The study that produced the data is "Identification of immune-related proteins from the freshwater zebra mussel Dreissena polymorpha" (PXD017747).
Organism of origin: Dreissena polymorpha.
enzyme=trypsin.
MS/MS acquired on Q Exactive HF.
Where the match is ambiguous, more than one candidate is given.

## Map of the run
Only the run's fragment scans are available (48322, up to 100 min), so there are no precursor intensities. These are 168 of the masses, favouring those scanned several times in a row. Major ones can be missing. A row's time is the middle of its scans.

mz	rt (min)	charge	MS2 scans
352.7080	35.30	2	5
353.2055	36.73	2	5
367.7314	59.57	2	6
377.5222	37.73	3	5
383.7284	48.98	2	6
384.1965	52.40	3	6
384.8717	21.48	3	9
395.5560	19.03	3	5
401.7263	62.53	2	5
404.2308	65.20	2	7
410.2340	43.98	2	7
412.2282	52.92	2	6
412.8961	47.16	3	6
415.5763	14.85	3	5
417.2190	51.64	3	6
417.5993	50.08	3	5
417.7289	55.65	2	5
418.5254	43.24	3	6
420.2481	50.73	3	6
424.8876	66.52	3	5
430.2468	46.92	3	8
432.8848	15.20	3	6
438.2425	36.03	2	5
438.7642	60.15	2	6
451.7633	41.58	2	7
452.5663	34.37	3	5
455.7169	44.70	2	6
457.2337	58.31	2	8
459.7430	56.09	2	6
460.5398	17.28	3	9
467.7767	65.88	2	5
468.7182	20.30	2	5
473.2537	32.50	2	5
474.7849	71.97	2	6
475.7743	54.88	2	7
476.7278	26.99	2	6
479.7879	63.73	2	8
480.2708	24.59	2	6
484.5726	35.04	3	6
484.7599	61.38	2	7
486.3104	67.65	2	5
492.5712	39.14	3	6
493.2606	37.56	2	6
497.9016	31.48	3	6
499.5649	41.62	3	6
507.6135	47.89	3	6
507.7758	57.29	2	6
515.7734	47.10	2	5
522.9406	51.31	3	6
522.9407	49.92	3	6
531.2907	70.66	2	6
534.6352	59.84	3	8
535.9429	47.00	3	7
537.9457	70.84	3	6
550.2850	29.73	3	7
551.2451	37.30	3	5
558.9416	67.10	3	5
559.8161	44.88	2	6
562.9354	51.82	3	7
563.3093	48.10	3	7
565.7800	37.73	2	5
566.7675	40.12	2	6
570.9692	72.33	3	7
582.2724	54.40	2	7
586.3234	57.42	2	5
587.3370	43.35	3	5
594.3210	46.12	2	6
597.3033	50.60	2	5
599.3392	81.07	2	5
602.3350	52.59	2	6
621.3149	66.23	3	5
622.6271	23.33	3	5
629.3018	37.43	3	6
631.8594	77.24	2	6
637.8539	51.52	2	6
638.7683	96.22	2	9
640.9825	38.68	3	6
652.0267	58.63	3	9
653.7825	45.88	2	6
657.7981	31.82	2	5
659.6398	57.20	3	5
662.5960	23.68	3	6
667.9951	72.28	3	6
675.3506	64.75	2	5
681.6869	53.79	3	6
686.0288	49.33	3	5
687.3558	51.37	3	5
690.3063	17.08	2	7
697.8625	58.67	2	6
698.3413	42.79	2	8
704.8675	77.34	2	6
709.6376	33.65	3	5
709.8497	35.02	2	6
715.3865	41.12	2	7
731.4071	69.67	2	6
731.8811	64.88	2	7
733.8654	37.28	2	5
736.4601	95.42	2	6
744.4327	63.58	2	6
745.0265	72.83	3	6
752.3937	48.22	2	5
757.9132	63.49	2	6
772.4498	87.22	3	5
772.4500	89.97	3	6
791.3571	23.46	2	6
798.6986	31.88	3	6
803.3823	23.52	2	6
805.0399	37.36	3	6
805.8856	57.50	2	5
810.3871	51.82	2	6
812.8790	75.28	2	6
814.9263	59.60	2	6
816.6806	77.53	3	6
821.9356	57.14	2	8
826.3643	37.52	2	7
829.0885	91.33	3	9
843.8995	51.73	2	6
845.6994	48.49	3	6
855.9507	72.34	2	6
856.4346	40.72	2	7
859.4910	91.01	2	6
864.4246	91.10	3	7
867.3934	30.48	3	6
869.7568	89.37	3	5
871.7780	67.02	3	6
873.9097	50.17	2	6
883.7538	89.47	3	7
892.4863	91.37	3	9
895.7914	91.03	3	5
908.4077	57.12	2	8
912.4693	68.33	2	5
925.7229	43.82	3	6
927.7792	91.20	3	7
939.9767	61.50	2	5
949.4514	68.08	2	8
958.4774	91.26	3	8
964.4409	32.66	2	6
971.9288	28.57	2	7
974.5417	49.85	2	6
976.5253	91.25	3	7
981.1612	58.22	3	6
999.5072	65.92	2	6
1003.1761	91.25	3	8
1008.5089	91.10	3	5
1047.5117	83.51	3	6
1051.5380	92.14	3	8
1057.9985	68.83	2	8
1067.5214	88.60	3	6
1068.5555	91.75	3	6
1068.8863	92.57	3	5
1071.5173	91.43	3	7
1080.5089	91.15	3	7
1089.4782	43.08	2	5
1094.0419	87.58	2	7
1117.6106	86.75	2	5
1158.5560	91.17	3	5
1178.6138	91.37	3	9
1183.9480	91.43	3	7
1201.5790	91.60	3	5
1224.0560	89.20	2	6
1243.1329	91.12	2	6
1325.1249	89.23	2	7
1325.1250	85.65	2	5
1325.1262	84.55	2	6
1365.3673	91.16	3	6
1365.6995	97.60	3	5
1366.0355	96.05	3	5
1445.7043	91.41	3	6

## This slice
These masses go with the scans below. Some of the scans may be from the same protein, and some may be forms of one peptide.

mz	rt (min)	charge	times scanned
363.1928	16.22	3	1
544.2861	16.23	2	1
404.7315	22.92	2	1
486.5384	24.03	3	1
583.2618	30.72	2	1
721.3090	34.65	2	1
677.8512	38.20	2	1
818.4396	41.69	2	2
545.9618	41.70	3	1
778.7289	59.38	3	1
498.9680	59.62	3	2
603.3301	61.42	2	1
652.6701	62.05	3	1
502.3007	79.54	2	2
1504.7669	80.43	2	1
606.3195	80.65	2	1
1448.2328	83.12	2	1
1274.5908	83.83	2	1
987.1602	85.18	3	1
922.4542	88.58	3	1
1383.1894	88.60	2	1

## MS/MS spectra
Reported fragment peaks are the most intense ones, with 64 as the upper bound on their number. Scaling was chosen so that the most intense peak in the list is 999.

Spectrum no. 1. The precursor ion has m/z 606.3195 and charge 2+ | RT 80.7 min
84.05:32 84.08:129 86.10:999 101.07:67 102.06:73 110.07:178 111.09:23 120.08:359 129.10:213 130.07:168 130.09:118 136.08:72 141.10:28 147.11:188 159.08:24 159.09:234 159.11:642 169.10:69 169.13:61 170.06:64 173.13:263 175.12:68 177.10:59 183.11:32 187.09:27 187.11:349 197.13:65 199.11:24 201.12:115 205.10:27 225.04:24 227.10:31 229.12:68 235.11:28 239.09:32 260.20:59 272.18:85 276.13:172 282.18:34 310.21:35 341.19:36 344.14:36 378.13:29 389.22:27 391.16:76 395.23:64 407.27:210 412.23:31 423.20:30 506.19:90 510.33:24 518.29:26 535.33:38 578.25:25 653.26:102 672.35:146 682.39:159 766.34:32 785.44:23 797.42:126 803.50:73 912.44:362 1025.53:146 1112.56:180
Interpretation: VSLDDFQFLK
Certainty: very strong, 99%
Close rivals: n/a
From: non-specific serine/threonine protein kinase (DPMN_097458, A0A9D4LBT6)
Peaks accounted for: 147.11 is y1; 260.20 is y2; 407.27 is y3; 535.33 is y4; 682.39 is y5; 797.42 is y6; 912.44 is y7; 1025.53 is y8; 1112.56 is y9; 187.11 is b2; 129.10 is y1-H2O; 130.09 is y1-NH3; 518.29 is y4-NH3; 169.10 is b2-H2O; 282.18 is b3-H2O; 159.11 is a2; 173.13 is int(SL-CO); 183.11 is int(SL-H2O); 201.12 is int(SL); 229.12 is int(LD); 276.13 is int(FQ); 344.14 is int(LDD); 378.13 is int(DDF); 389.22 is int(QFL); 391.16 is int(DFQ); 423.20 is int(FQF); 506.19 is int(DDFQ); 84.05 is imm. Q-NH3; 84.08 is imm. K-NH3; 86.10 is imm. L/I; 101.07 is imm. Q; 120.08 is imm. F

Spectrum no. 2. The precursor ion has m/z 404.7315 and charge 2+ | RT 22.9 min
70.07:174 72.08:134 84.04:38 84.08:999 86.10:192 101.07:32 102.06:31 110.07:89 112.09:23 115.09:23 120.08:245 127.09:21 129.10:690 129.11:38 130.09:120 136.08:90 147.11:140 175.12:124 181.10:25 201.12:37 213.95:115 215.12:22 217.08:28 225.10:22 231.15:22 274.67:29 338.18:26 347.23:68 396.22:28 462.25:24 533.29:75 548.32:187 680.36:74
Interpretation: KFADSLK
Certainty: very strong, 99%
Close rivals: n/a
From: Uncharacterized protein (DPMN_141142, A0A9D4JJM3)
Peaks accounted for: 147.11 is y1; 347.23 is y3; 462.25 is y4; 533.29 is y5; 680.36 is y6; 129.10 is y1-H2O; 130.09 is y1-NH3; 396.22 is parent-NH3++; 84.08 is imm. K-NH3; 86.10 is imm. L/I; 120.08 is imm. F

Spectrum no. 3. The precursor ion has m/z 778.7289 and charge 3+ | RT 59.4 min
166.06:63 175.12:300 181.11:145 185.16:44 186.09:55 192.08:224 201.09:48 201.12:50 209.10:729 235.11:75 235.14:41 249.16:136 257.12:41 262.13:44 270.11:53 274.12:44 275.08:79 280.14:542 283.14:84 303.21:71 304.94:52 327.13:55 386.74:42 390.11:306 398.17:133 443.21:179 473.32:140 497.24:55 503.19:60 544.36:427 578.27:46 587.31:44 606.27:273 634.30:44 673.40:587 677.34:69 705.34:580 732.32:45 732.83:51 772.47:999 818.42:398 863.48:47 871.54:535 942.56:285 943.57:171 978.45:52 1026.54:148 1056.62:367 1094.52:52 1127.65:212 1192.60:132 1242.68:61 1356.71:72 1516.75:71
Interpretation: AHAYYVIC(+57.02)NDANAVVEAGIKR
Certainty: very strong, 99%
Close rivals: n/a
From: Uncharacterized protein (DPMN_141142, A0A9D4JJM3)
Peaks accounted for: 175.12 is y1; 303.21 is y2; 473.32 is y4; 544.36 is y5; 673.40 is y6; 772.47 is y7; 386.74 is y7++; 871.54 is y8; 1056.62 is y10; 1127.65 is y11; 1242.68 is y12; 1516.75 is y14; 209.10 is b2; 280.14 is b3; 443.21 is b4; 606.27 is b5; 705.34 is b6; 818.42 is b7; 978.45 is b8; 732.32 is b13++; 262.13 is b3-H2O; 181.11 is a2; 578.27 is a5; 677.34 is a6; 186.09 is int(AN); 201.09 is int(EA); 235.11 is int(AY); 257.12 is int(ANA); 274.12 is int(IC(+57.02)); 275.08 is int(C(+57.02)N); 327.13 is int(YY); 390.11 is int(C(+57.02)ND); 398.17 is int(AYY); 497.24 is int(AYYV); 503.19 is int(IC(+57.02)ND); 732.83 is b13++ 13C

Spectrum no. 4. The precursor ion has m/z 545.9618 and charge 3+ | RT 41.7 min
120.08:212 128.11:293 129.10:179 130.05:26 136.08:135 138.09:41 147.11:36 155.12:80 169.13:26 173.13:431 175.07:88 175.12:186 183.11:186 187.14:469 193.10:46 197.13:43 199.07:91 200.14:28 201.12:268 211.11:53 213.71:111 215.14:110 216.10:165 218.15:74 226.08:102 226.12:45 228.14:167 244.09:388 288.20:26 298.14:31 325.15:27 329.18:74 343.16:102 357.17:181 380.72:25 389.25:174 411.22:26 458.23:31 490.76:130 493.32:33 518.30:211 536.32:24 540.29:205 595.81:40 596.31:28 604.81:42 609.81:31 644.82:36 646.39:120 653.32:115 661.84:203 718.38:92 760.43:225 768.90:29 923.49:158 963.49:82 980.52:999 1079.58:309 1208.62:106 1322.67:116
Interpretation: VTINEVGYNKETIR
Certainty: very strong, 99%
Close rivals: n/a
From: Uncharacterized protein (DPMN_141142, A0A9D4JJM3)
Peaks accounted for: 175.12 is y1; 288.20 is y2; 389.25 is y3; 518.30 is y4; 646.39 is y5; 760.43 is y6; 380.72 is y6++; 923.49 is y7; 980.52 is y8; 490.76 is y8++; 1079.58 is y9; 540.29 is y9++; 1208.62 is y10; 604.81 is y10++; 1322.67 is y11; 661.84 is y11++; 718.38 is y12++; 768.90 is y13++; 201.12 is b2; 963.49 is y8-NH3; 595.81 is y10-H2O++; 596.31 is y10-NH3++; 653.32 is y11-NH3++; 183.11 is b2-H2O; 411.22 is b4-NH3; 173.13 is a2; 187.14 is int(TI-CO); 197.13 is int(TI-H2O); 200.14 is int(IN-CO); 215.14 is int(TI); 216.10 is int(NE-CO); 226.08 is int(NE-H2O); 228.14 is int(IN); 244.09 is int(NE); 325.15 is int(NEV-H2O); 329.18 is int(TIN); 343.16 is int(NEV); 357.17 is int(INE); 458.23 is int(TINE); 136.08 is imm. Y

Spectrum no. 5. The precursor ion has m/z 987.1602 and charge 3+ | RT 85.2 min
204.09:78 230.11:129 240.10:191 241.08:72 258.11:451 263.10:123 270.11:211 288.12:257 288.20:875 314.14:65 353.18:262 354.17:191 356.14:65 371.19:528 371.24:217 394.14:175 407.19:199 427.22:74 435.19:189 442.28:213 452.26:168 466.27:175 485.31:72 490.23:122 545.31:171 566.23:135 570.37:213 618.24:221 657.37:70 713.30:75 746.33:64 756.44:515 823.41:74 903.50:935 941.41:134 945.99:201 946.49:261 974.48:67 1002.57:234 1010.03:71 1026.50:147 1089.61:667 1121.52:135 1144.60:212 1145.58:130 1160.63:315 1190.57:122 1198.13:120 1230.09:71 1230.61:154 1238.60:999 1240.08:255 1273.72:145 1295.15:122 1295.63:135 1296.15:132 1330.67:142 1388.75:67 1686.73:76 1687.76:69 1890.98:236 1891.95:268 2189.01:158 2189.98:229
Interpretation: ATDFMFDLKPEEFDLASVFGEKAPVR
Certainty: very strong, 99%
Close rivals: n/a
From: EF-hand domain-containing protein (DPMN_034142, A0A9D4M6Z6)
Peaks accounted for: 371.24 is y3; 442.28 is y4; 570.37 is y5; 756.44 is y7; 903.50 is y8; 452.26 is y8++; 1002.57 is y9; 1089.61 is y10; 545.31 is y10++; 1160.63 is y11; 1273.72 is y12; 1388.75 is y13; 1890.98 is y17; 945.99 is y17++; 1010.03 is y18++; 288.12 is b3; 435.19 is b4; 566.23 is b5; 713.30 is b6; 941.41 is b8; 1686.73 is b14; 270.11 is b3-H2O; 407.19 is a4; 356.14 is int(PEE); 394.14 is int(DFM); 618.24 is int(PEEFD); 946.49 is y17++ 13C

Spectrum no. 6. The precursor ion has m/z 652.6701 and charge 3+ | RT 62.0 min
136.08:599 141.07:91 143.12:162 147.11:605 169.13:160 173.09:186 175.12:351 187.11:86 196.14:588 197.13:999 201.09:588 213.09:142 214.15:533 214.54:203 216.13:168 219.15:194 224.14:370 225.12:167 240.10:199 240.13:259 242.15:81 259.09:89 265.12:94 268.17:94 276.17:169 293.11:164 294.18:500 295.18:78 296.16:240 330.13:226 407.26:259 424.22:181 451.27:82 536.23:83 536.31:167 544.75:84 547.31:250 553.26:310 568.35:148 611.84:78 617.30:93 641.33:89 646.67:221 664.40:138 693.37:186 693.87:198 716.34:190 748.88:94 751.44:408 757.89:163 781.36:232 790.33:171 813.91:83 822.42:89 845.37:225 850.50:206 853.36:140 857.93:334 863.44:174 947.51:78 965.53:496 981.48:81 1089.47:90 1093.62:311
Interpretation: QLAEEYEKDVSKELFK
Certainty: very strong, 99%
Close rivals: n/a
From: EF-hand domain-containing protein (DPMN_034142, A0A9D4M6Z6)
Peaks accounted for: 147.11 is y1; 294.18 is y2; 407.26 is y3; 536.31 is y4; 664.40 is y5; 751.44 is y6; 850.50 is y7; 965.53 is y8; 1093.62 is y9; 547.31 is y9++; 611.84 is y10++; 693.37 is y11++; 757.89 is y12++; 822.42 is y13++; 857.93 is y14++; 242.15 is b2; 276.17 is y2-H2O; 947.51 is y8-H2O; 748.88 is y12-H2O++; 813.91 is y13-NH3++; 224.14 is b2-H2O; 225.12 is b2-NH3; 295.18 is b3-H2O; 296.16 is b3-NH3; 424.22 is b4-H2O; 553.26 is b5-H2O; 845.37 is b7-H2O; 1089.47 is b9-NH3; 544.75 is b9-H2O++; 214.15 is a2; 646.67 is parent-H2O+++; 173.09 is int(AE-CO); 187.11 is int(VS); 201.09 is int(AE); 216.13 is int(SK); 259.09 is int(EE); 265.12 is int(EY-CO); 293.11 is int(EY); 330.13 is int(AEE); 136.08 is imm. Y; 693.87 is y11++ 13C

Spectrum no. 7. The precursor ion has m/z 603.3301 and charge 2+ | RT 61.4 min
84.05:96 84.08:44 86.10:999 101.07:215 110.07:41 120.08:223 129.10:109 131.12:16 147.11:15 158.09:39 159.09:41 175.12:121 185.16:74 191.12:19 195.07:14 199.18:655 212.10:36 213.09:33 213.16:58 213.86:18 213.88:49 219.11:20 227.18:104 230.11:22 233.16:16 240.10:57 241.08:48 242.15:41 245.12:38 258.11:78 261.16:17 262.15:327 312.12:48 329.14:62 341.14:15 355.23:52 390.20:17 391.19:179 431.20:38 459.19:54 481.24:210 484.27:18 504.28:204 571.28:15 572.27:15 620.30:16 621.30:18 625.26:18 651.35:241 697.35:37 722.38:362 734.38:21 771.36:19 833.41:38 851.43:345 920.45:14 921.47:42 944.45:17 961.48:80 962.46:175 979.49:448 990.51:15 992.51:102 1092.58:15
Interpretation: LIQEAFLESR
Certainty: very strong, 99%
Close rivals: n/a
From: C-type lectin domain-containing protein (DPMN_142366, A0A9D4GEB7)
Peaks accounted for: 175.12 is y1; 262.15 is y2; 391.19 is y3; 504.28 is y4; 651.35 is y5; 722.38 is y6; 851.43 is y7; 979.49 is y8; 1092.58 is y9; 227.18 is b2; 355.23 is b3; 484.27 is b4; 158.09 is y1-NH3; 245.12 is y2-NH3; 833.41 is y7-H2O; 961.48 is y8-H2O; 962.46 is y8-NH3; 481.24 is y8-H2O++; 199.18 is a2; 191.12 is int(AF-CO); 219.11 is int(AF); 230.11 is int(QE-CO); 233.16 is int(FL-CO); 240.10 is int(QE-H2O); 242.15 is int(IQ); 258.11 is int(QE); 261.16 is int(FL); 329.14 is int(QEA); 390.20 is int(FLE); 84.05 is imm. E-H2O; 86.10 is imm. L/I; 101.07 is imm. Q; 120.08 is imm. F

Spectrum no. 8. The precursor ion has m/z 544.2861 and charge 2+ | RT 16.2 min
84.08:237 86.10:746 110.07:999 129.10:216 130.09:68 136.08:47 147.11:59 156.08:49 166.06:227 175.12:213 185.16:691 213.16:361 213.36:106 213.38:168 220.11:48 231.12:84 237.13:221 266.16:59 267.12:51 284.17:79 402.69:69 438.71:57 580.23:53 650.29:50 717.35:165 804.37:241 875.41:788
Interpretation: IVASYNHQR
Certainty: strong, 95%
Close rivals: n/a
From: EF-hand domain-containing protein (DPMN_034142, A0A9D4M6Z6)
Peaks accounted for: 175.12 is y1; 717.35 is y5; 804.37 is y6; 402.69 is y6++; 875.41 is y7; 213.16 is b2; 185.16 is a2; 86.10 is imm. L/I; 110.07 is imm. H; 136.08 is imm. Y

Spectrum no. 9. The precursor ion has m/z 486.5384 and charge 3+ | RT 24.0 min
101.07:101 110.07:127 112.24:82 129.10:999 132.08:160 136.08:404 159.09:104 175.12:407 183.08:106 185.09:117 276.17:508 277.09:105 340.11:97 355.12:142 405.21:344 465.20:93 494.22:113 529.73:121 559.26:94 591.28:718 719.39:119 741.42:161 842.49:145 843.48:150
Interpretation: M(+15.99)EAEM(+15.99)DKWETR
Certainty: very strong, 99%
Close rivals: n/a
From: C-type lectin domain-containing protein (DPMN_142366, A0A9D4GEB7)
Peaks accounted for: 175.12 is y1; 276.17 is y2; 405.21 is y3; 591.28 is y4; 719.39 is y5; 277.09 is b2; 465.20 is parent-CH4SO+++; 159.09 is imm. W

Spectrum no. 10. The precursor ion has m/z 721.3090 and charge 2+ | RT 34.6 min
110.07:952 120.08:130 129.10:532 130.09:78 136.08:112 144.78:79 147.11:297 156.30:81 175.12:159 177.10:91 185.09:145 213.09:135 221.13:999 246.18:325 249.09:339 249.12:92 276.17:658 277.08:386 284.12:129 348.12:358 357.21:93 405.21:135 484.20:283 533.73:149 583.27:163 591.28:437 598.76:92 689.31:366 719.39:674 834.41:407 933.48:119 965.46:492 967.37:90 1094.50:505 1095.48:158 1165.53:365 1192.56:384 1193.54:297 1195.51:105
Against scan 9, the neutral mass is about 15.99 Da lighter. The peaks in common include that scan's b2, y1, y2, y3, y4 and y5.
Interpretation: M(+15.99)EAEMDKWETR
Certainty: very strong, 99%
Close rivals: n/a
From: C-type lectin domain-containing protein (DPMN_142366, A0A9D4GEB7)
Peaks accounted for: 175.12 is y1; 276.17 is y2; 405.21 is y3; 591.28 is y4; 719.39 is y5; 834.41 is y6; 965.46 is y7; 1094.50 is y8; 1165.53 is y9; 583.27 is y9++; 277.08 is b2; 348.12 is b3; 213.09 is b2-CH4SO; 284.12 is b3-CH4SO; 249.09 is a2; 689.31 is parent-CH4SO++

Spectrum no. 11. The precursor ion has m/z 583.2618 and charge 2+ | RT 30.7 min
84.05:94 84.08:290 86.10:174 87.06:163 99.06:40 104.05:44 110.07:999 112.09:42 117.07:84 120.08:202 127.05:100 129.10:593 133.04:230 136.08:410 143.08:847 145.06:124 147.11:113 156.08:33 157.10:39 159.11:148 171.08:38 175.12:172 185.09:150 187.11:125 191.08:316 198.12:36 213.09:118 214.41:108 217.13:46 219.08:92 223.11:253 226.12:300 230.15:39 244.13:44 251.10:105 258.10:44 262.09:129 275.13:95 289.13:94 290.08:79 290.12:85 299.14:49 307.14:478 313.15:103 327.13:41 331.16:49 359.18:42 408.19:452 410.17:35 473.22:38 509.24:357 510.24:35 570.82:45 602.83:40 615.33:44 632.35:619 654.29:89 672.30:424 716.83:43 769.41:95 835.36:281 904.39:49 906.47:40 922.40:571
Interpretation: GSVSYYTTC(+57.02)K
Certainty: very strong, 99%
Close rivals: n/a
From: C-type lectin domain-containing protein (DPMN_142366, A0A9D4GEB7)
Peaks accounted for: 147.11 is y1; 307.14 is y2; 408.19 is y3; 509.24 is y4; 672.30 is y5; 835.36 is y6; 922.40 is y7; 145.06 is b2; 244.13 is b3; 331.16 is b4; 129.10 is y1-H2O; 289.13 is y2-H2O; 290.12 is y2-NH3; 654.29 is y5-H2O; 904.39 is y7-H2O; 127.05 is b2-H2O; 226.12 is b3-H2O; 313.15 is b4-H2O; 117.07 is a2; 84.08 is imm. K-NH3; 133.04 is imm. C(cam); 136.08 is imm. Y

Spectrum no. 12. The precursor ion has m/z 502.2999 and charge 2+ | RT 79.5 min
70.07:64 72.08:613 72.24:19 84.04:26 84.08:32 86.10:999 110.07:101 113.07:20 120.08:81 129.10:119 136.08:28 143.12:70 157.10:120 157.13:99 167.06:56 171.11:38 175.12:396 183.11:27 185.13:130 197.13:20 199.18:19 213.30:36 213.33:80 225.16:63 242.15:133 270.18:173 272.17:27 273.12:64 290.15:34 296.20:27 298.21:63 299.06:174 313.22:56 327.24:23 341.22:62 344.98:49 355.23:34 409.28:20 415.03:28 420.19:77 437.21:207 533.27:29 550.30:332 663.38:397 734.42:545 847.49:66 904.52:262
Interpretation: VGLALLFDR
Certainty: very strong, 99%
Close rivals: n/a
From: EF-hand domain-containing protein (DPMN_034142, A0A9D4M6Z6)
Peaks accounted for: 175.12 is y1; 290.15 is y2; 437.21 is y3; 550.30 is y4; 663.38 is y5; 734.42 is y6; 904.52 is y8; 157.10 is b2; 270.18 is b3; 341.22 is b4; 273.12 is y2-NH3; 420.19 is y3-NH3; 533.27 is y4-NH3; 129.10 is a2; 313.22 is a4; 143.12 is int(GL-CO); 157.13 is int(LA-CO); 171.11 is int(GL); 185.13 is int(LA); 242.15 is int(GLA); 298.21 is int(LAL); 355.23 is int(GLAL); 72.08 is imm. V; 86.10 is imm. L/I; 120.08 is imm. F

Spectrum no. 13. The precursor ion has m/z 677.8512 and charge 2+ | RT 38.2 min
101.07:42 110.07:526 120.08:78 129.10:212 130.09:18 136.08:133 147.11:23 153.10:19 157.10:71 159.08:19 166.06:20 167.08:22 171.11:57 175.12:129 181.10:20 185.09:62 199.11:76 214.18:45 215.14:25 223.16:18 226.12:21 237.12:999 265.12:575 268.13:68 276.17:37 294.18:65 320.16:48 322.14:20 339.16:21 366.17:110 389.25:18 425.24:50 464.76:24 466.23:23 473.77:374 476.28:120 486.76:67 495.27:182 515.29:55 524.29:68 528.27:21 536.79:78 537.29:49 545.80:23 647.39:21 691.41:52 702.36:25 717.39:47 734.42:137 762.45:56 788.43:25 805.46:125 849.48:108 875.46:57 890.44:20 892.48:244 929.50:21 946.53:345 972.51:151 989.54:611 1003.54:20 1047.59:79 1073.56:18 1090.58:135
Interpretation: unknown

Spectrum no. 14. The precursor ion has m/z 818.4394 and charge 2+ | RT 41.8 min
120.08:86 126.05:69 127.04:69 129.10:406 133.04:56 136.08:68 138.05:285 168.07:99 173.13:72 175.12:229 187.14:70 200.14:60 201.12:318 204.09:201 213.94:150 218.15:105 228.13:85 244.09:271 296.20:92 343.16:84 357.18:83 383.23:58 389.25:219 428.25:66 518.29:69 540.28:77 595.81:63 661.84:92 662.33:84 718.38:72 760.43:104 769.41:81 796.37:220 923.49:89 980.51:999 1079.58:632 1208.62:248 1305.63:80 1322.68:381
Same neutral mass as scan 4, at another charge and at about the same time. Shared peaks include scan 4's y6, y7, y8, y9, y10, y11, y11++ and y12++.
Interpretation: VTINEVGYNKETIR
Certainty: very strong, 99%
Close rivals: n/a
From: Uncharacterized protein (DPMN_141142, A0A9D4JJM3)
Peaks accounted for: 175.12 is y1; 389.25 is y3; 518.29 is y4; 760.43 is y6; 923.49 is y7; 980.51 is y8; 1079.58 is y9; 1208.62 is y10; 1322.68 is y11; 661.84 is y11++; 718.38 is y12++; 201.12 is b2; 428.25 is b4; 595.81 is y10-H2O++; 1305.63 is y11-NH3; 296.20 is b3-H2O; 173.13 is a2; 200.14 is int(IN-CO); 228.13 is int(IN); 244.09 is int(NE); 343.16 is int(NEV); 357.18 is int(INE); 136.08 is imm. Y

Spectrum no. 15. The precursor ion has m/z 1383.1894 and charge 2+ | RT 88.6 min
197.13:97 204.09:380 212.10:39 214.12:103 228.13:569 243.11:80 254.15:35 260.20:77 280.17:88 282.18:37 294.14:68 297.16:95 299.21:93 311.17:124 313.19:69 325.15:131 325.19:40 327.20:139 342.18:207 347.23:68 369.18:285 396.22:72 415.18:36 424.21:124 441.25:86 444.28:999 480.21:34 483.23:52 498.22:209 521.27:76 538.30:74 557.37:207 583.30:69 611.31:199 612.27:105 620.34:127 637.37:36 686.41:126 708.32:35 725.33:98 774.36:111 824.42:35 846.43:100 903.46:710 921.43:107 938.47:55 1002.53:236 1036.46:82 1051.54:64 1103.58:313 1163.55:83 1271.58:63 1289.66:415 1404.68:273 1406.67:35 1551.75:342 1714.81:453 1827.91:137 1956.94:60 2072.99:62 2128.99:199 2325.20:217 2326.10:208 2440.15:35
Interpretation: GAVVNPVGDEIYFDWTVGC(+57.02)ELPSLK
Certainty: strong, 90%
Close rivals: n/a
From: Uncharacterized protein (DPMN_141142, A0A9D4JJM3)
Peaks accounted for: 260.20 is y2; 347.23 is y3; 444.28 is y4; 557.37 is y5; 686.41 is y6; 846.43 is y7; 903.46 is y8; 1002.53 is y9; 1103.58 is y10; 1289.66 is y11; 1404.68 is y12; 1551.75 is y13; 1714.81 is y14; 1827.91 is y15; 1956.94 is y16; 2128.99 is y18; 228.13 is b3; 327.20 is b4; 441.25 is b5; 538.30 is b6; 637.37 is b7; 1051.54 is b11; 521.27 is b6-NH3; 620.34 is b7-NH3; 921.43 is b10-NH3; 299.21 is a4; 197.13 is int(PV); 212.10 is int(NP); 214.12 is int(VN); 254.15 is int(PVG); 311.17 is int(VNP); 313.19 is int(VVN); 369.18 is int(PVGD); 415.18 is int(GDEI); 498.22 is int(PVGDE); 611.31 is int(PVGDEI)

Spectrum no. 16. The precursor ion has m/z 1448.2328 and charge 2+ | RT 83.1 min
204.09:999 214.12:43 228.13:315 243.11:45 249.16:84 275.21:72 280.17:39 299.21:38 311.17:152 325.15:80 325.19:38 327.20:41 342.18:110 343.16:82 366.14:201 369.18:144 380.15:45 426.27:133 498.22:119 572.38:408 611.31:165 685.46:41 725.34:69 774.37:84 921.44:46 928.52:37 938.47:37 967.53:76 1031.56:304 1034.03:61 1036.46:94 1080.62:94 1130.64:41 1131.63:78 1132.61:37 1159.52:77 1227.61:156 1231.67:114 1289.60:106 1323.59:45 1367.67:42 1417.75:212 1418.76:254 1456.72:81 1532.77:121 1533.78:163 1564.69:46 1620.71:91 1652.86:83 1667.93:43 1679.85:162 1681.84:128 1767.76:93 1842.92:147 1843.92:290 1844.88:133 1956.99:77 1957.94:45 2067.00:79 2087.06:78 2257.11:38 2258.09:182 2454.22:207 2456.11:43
Interpretation: GAVVNPVGDEIYFDWTVGC(+57.02)ELPSLKK picked at isotope +2
Certainty: very strong, 99%
Close rivals: n/a
From: Uncharacterized protein (DPMN_141142, A0A9D4JJM3)
Peaks accounted for: 275.21 is y2; 572.38 is y5; 685.46 is y6; 1031.56 is y9; 1130.64 is y10; 1231.67 is y11; 1417.75 is y12; 1532.77 is y13; 1679.85 is y14; 1842.92 is y15; 2257.11 is y19; 228.13 is b3; 327.20 is b4; 938.47 is b10; 2067.00 is y17-H2O; 1034.03 is y17-H2O++; 921.44 is b10-NH3; 1844.88 is b17-H2O; 299.21 is a4; 311.17 is int(VNP); 369.18 is int(PVGD); 426.27 is int(PSLK); 498.22 is int(PVGDE); 611.31 is int(PVGDEI); 1418.76 is y12 13C; 1533.78 is y13 13C; 1843.92 is y15 13C

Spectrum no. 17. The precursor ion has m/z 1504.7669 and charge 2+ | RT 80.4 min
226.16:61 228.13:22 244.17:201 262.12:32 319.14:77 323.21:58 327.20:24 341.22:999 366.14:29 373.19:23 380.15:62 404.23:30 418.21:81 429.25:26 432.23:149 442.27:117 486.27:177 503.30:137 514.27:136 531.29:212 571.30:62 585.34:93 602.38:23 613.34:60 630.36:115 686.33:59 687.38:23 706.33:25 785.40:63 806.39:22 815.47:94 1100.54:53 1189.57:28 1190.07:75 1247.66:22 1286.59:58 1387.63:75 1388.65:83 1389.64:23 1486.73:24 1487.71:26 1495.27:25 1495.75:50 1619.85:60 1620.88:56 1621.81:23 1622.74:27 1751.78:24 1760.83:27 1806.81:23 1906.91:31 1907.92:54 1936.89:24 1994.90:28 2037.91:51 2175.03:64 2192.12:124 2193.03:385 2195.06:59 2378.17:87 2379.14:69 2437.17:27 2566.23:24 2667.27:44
Interpretation: unassigned

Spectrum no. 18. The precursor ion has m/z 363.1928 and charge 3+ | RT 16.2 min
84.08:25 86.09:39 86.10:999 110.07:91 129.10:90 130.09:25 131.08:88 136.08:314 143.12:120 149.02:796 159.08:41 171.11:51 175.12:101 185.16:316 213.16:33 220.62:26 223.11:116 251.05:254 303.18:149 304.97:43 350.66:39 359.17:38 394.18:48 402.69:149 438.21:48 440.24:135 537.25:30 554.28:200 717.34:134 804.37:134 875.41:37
The same neutral mass as scan 8, at another charge and at about the same time. Recurring here: that scan's b2, y1, y5, y6, y6++ and y7.
Interpretation: IVASYNHQR
Certainty: very strong, 99%
Close rivals: n/a
From: EF-hand domain-containing protein (DPMN_034142, A0A9D4M6Z6)
Peaks accounted for: 175.12 is y1; 303.18 is y2; 440.24 is y3; 220.62 is y3++; 554.28 is y4; 717.34 is y5; 359.17 is y5++; 804.37 is y6; 402.69 is y6++; 875.41 is y7; 438.21 is y7++; 213.16 is b2; 537.25 is y4-NH3; 350.66 is y5-NH3++; 394.18 is y6-NH3++; 185.16 is a2; 131.08 is int(AS-CO); 143.12 is int(VA-CO); 159.08 is int(AS); 171.11 is int(VA); 86.10 is imm. L/I; 110.07 is imm. H; 136.08 is imm. Y

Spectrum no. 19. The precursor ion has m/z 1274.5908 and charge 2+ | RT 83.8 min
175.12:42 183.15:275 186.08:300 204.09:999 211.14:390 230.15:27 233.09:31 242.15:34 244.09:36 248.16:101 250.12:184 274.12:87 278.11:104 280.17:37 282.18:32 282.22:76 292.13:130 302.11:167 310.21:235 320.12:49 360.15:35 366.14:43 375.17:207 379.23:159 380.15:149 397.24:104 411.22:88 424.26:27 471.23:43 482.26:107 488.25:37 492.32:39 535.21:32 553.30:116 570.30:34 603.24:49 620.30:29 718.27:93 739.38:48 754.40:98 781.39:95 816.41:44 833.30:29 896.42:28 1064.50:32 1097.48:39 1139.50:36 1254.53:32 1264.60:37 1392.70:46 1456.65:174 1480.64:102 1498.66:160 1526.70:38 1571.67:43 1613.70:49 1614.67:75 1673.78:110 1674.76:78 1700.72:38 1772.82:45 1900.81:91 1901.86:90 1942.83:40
Interpretation: unknown

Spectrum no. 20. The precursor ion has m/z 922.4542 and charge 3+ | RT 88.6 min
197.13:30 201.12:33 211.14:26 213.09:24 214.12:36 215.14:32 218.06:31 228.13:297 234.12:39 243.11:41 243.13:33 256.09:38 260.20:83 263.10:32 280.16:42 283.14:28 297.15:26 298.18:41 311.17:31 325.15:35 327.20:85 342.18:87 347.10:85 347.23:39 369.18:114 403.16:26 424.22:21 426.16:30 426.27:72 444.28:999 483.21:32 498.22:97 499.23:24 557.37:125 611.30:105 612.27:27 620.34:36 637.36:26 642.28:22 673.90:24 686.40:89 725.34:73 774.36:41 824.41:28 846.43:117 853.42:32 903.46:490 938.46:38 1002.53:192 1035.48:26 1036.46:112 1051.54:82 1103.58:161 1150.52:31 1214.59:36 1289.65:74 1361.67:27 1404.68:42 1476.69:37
The same neutral mass as scan 15, in a different charge state and at about the same time. The peaks in common include scan 15's y5, y6, y7, y8, y9, y10, y11 and y12.
Interpretation: GAVVNPVGDEIYFDWTVGC(+57.02)ELPSLK
Certainty: very strong, 99%
Close rivals: n/a
From: Uncharacterized protein (DPMN_141142, A0A9D4JJM3)
Peaks accounted for: 260.20 is y2; 347.23 is y3; 444.28 is y4; 557.37 is y5; 686.40 is y6; 846.43 is y7; 903.46 is y8; 1002.53 is y9; 1103.58 is y10; 1289.65 is y11; 1404.68 is y12; 228.13 is b3; 327.20 is b4; 637.36 is b7; 938.46 is b10; 1051.54 is b11; 1214.59 is b12; 1361.67 is b13; 1476.69 is b14; 426.27 is y4-H2O; 424.22 is b5-NH3; 620.34 is b7-NH3; 197.13 is int(PV); 201.12 is int(TV); 211.14 is int(LP); 214.12 is int(VN); 215.14 is int(EI-CO); 218.06 is int(GC(+57.02)); 243.13 is int(EI); 263.10 is int(FD); 280.16 is int(LPS-H2O); 298.18 is int(LPS); 311.17 is int(VNP); 347.10 is int(GC(+57.02)E); 369.18 is int(PVGD); 403.16 is int(DWT); 426.16 is int(YFD); 498.22 is int(PVGDE); 611.30 is int(PVGDEI)

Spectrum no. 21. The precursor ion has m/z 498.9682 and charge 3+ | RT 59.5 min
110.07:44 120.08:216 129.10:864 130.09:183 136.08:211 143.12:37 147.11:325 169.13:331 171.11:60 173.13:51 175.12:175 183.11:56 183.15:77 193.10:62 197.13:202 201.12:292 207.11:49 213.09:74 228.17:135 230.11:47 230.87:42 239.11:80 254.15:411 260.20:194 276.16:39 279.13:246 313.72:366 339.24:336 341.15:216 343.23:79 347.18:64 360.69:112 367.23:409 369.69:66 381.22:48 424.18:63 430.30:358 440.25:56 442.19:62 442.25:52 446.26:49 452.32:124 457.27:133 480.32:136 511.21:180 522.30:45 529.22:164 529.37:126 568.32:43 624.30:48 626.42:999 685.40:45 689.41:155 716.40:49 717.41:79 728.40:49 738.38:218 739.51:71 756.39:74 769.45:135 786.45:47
Interpretation: KVPDQTSIPVGLLK
Certainty: very strong, 99%
Close rivals: n/a
From: EF-hand domain-containing protein (DPMN_034142, A0A9D4M6Z6)
Peaks accounted for: 147.11 is y1; 260.20 is y2; 430.30 is y4; 529.37 is y5; 626.42 is y6; 313.72 is y6++; 739.51 is y7; 228.17 is b2; 440.25 is b4; 756.39 is b7; 129.10 is y1-H2O; 130.09 is y1-NH3; 738.38 is b7-H2O; 369.69 is b7-H2O++; 254.15 is int(PVG); 341.15 is int(PDQ); 367.23 is int(IPVG); 442.19 is int(PDQT); 480.32 is int(PVGLL); 529.22 is int(PDQTS)

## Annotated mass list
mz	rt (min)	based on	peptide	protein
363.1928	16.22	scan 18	IVASYNHQR	EF-hand domain-containing protein (A0A9D4M6Z6)
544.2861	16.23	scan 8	IVASYNHQR	EF-hand domain-containing protein (A0A9D4M6Z6)
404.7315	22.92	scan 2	KFADSLK	Uncharacterized protein (A0A9D4JJM3)
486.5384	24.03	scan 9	M(+15.99)EAEM(+15.99)DKWETR	C-type lectin domain-containing protein (A0A9D4GEB7)
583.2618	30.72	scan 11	GSVSYYTTC(+57.02)K	C-type lectin domain-containing protein (A0A9D4GEB7)
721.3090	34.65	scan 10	M(+15.99)EAEMDKWETR	C-type lectin domain-containing protein (A0A9D4GEB7)
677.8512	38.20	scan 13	unlabelled	-
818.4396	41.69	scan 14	VTINEVGYNKETIR	Uncharacterized protein (A0A9D4JJM3)
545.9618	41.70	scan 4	VTINEVGYNKETIR	Uncharacterized protein (A0A9D4JJM3)
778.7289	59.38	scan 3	AHAYYVIC(+57.02)NDANAVVEAGIKR	Uncharacterized protein (A0A9D4JJM3)
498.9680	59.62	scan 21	KVPDQTSIPVGLLK	EF-hand domain-containing protein (A0A9D4M6Z6)
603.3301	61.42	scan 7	LIQEAFLESR	C-type lectin domain-containing protein (A0A9D4GEB7)
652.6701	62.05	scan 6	QLAEEYEKDVSKELFK	EF-hand domain-containing protein (A0A9D4M6Z6)
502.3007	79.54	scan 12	VGLALLFDR	EF-hand domain-containing protein (A0A9D4M6Z6)
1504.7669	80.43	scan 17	unlabelled	-
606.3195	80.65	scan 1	VSLDDFQFLK	non-specific serine/threonine protein kinase (A0A9D4LBT6)
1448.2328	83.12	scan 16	GAVVNPVGDEIYFDWTVGC(+57.02)ELPSLKK picked at isotope +2	Uncharacterized protein (A0A9D4JJM3)
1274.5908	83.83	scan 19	unlabelled	-
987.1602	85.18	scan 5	ATDFMFDLKPEEFDLASVFGEKAPVR	EF-hand domain-containing protein (A0A9D4M6Z6)
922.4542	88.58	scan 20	GAVVNPVGDEIYFDWTVGC(+57.02)ELPSLK	Uncharacterized protein (A0A9D4JJM3)
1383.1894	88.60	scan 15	GAVVNPVGDEIYFDWTVGC(+57.02)ELPSLK	Uncharacterized protein (A0A9D4JJM3)

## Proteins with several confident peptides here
- Scans 2, 3, 4, 14, 15, 16 and 20: 5 peptides of Uncharacterized protein (DPMN_141142, A0A9D4JJM3). These scans cover residues 23-36, 50-96 and 122-128 of its 135 residues.
- Scans 5, 6, 8, 12, 18 and 21: 5 peptides of EF-hand domain-containing protein (DPMN_034142, A0A9D4M6Z6). These scans cover residues 8-23, 71-79, 112-125, 337-362 and 414-422 of its 558 residues.
- Scans 7, 9, 10 and 11: 3 peptides of C-type lectin domain-containing protein (DPMN_142366, A0A9D4GEB7). These scans cover residues 59-69, 97-106 and 130-139 of its 275 residues.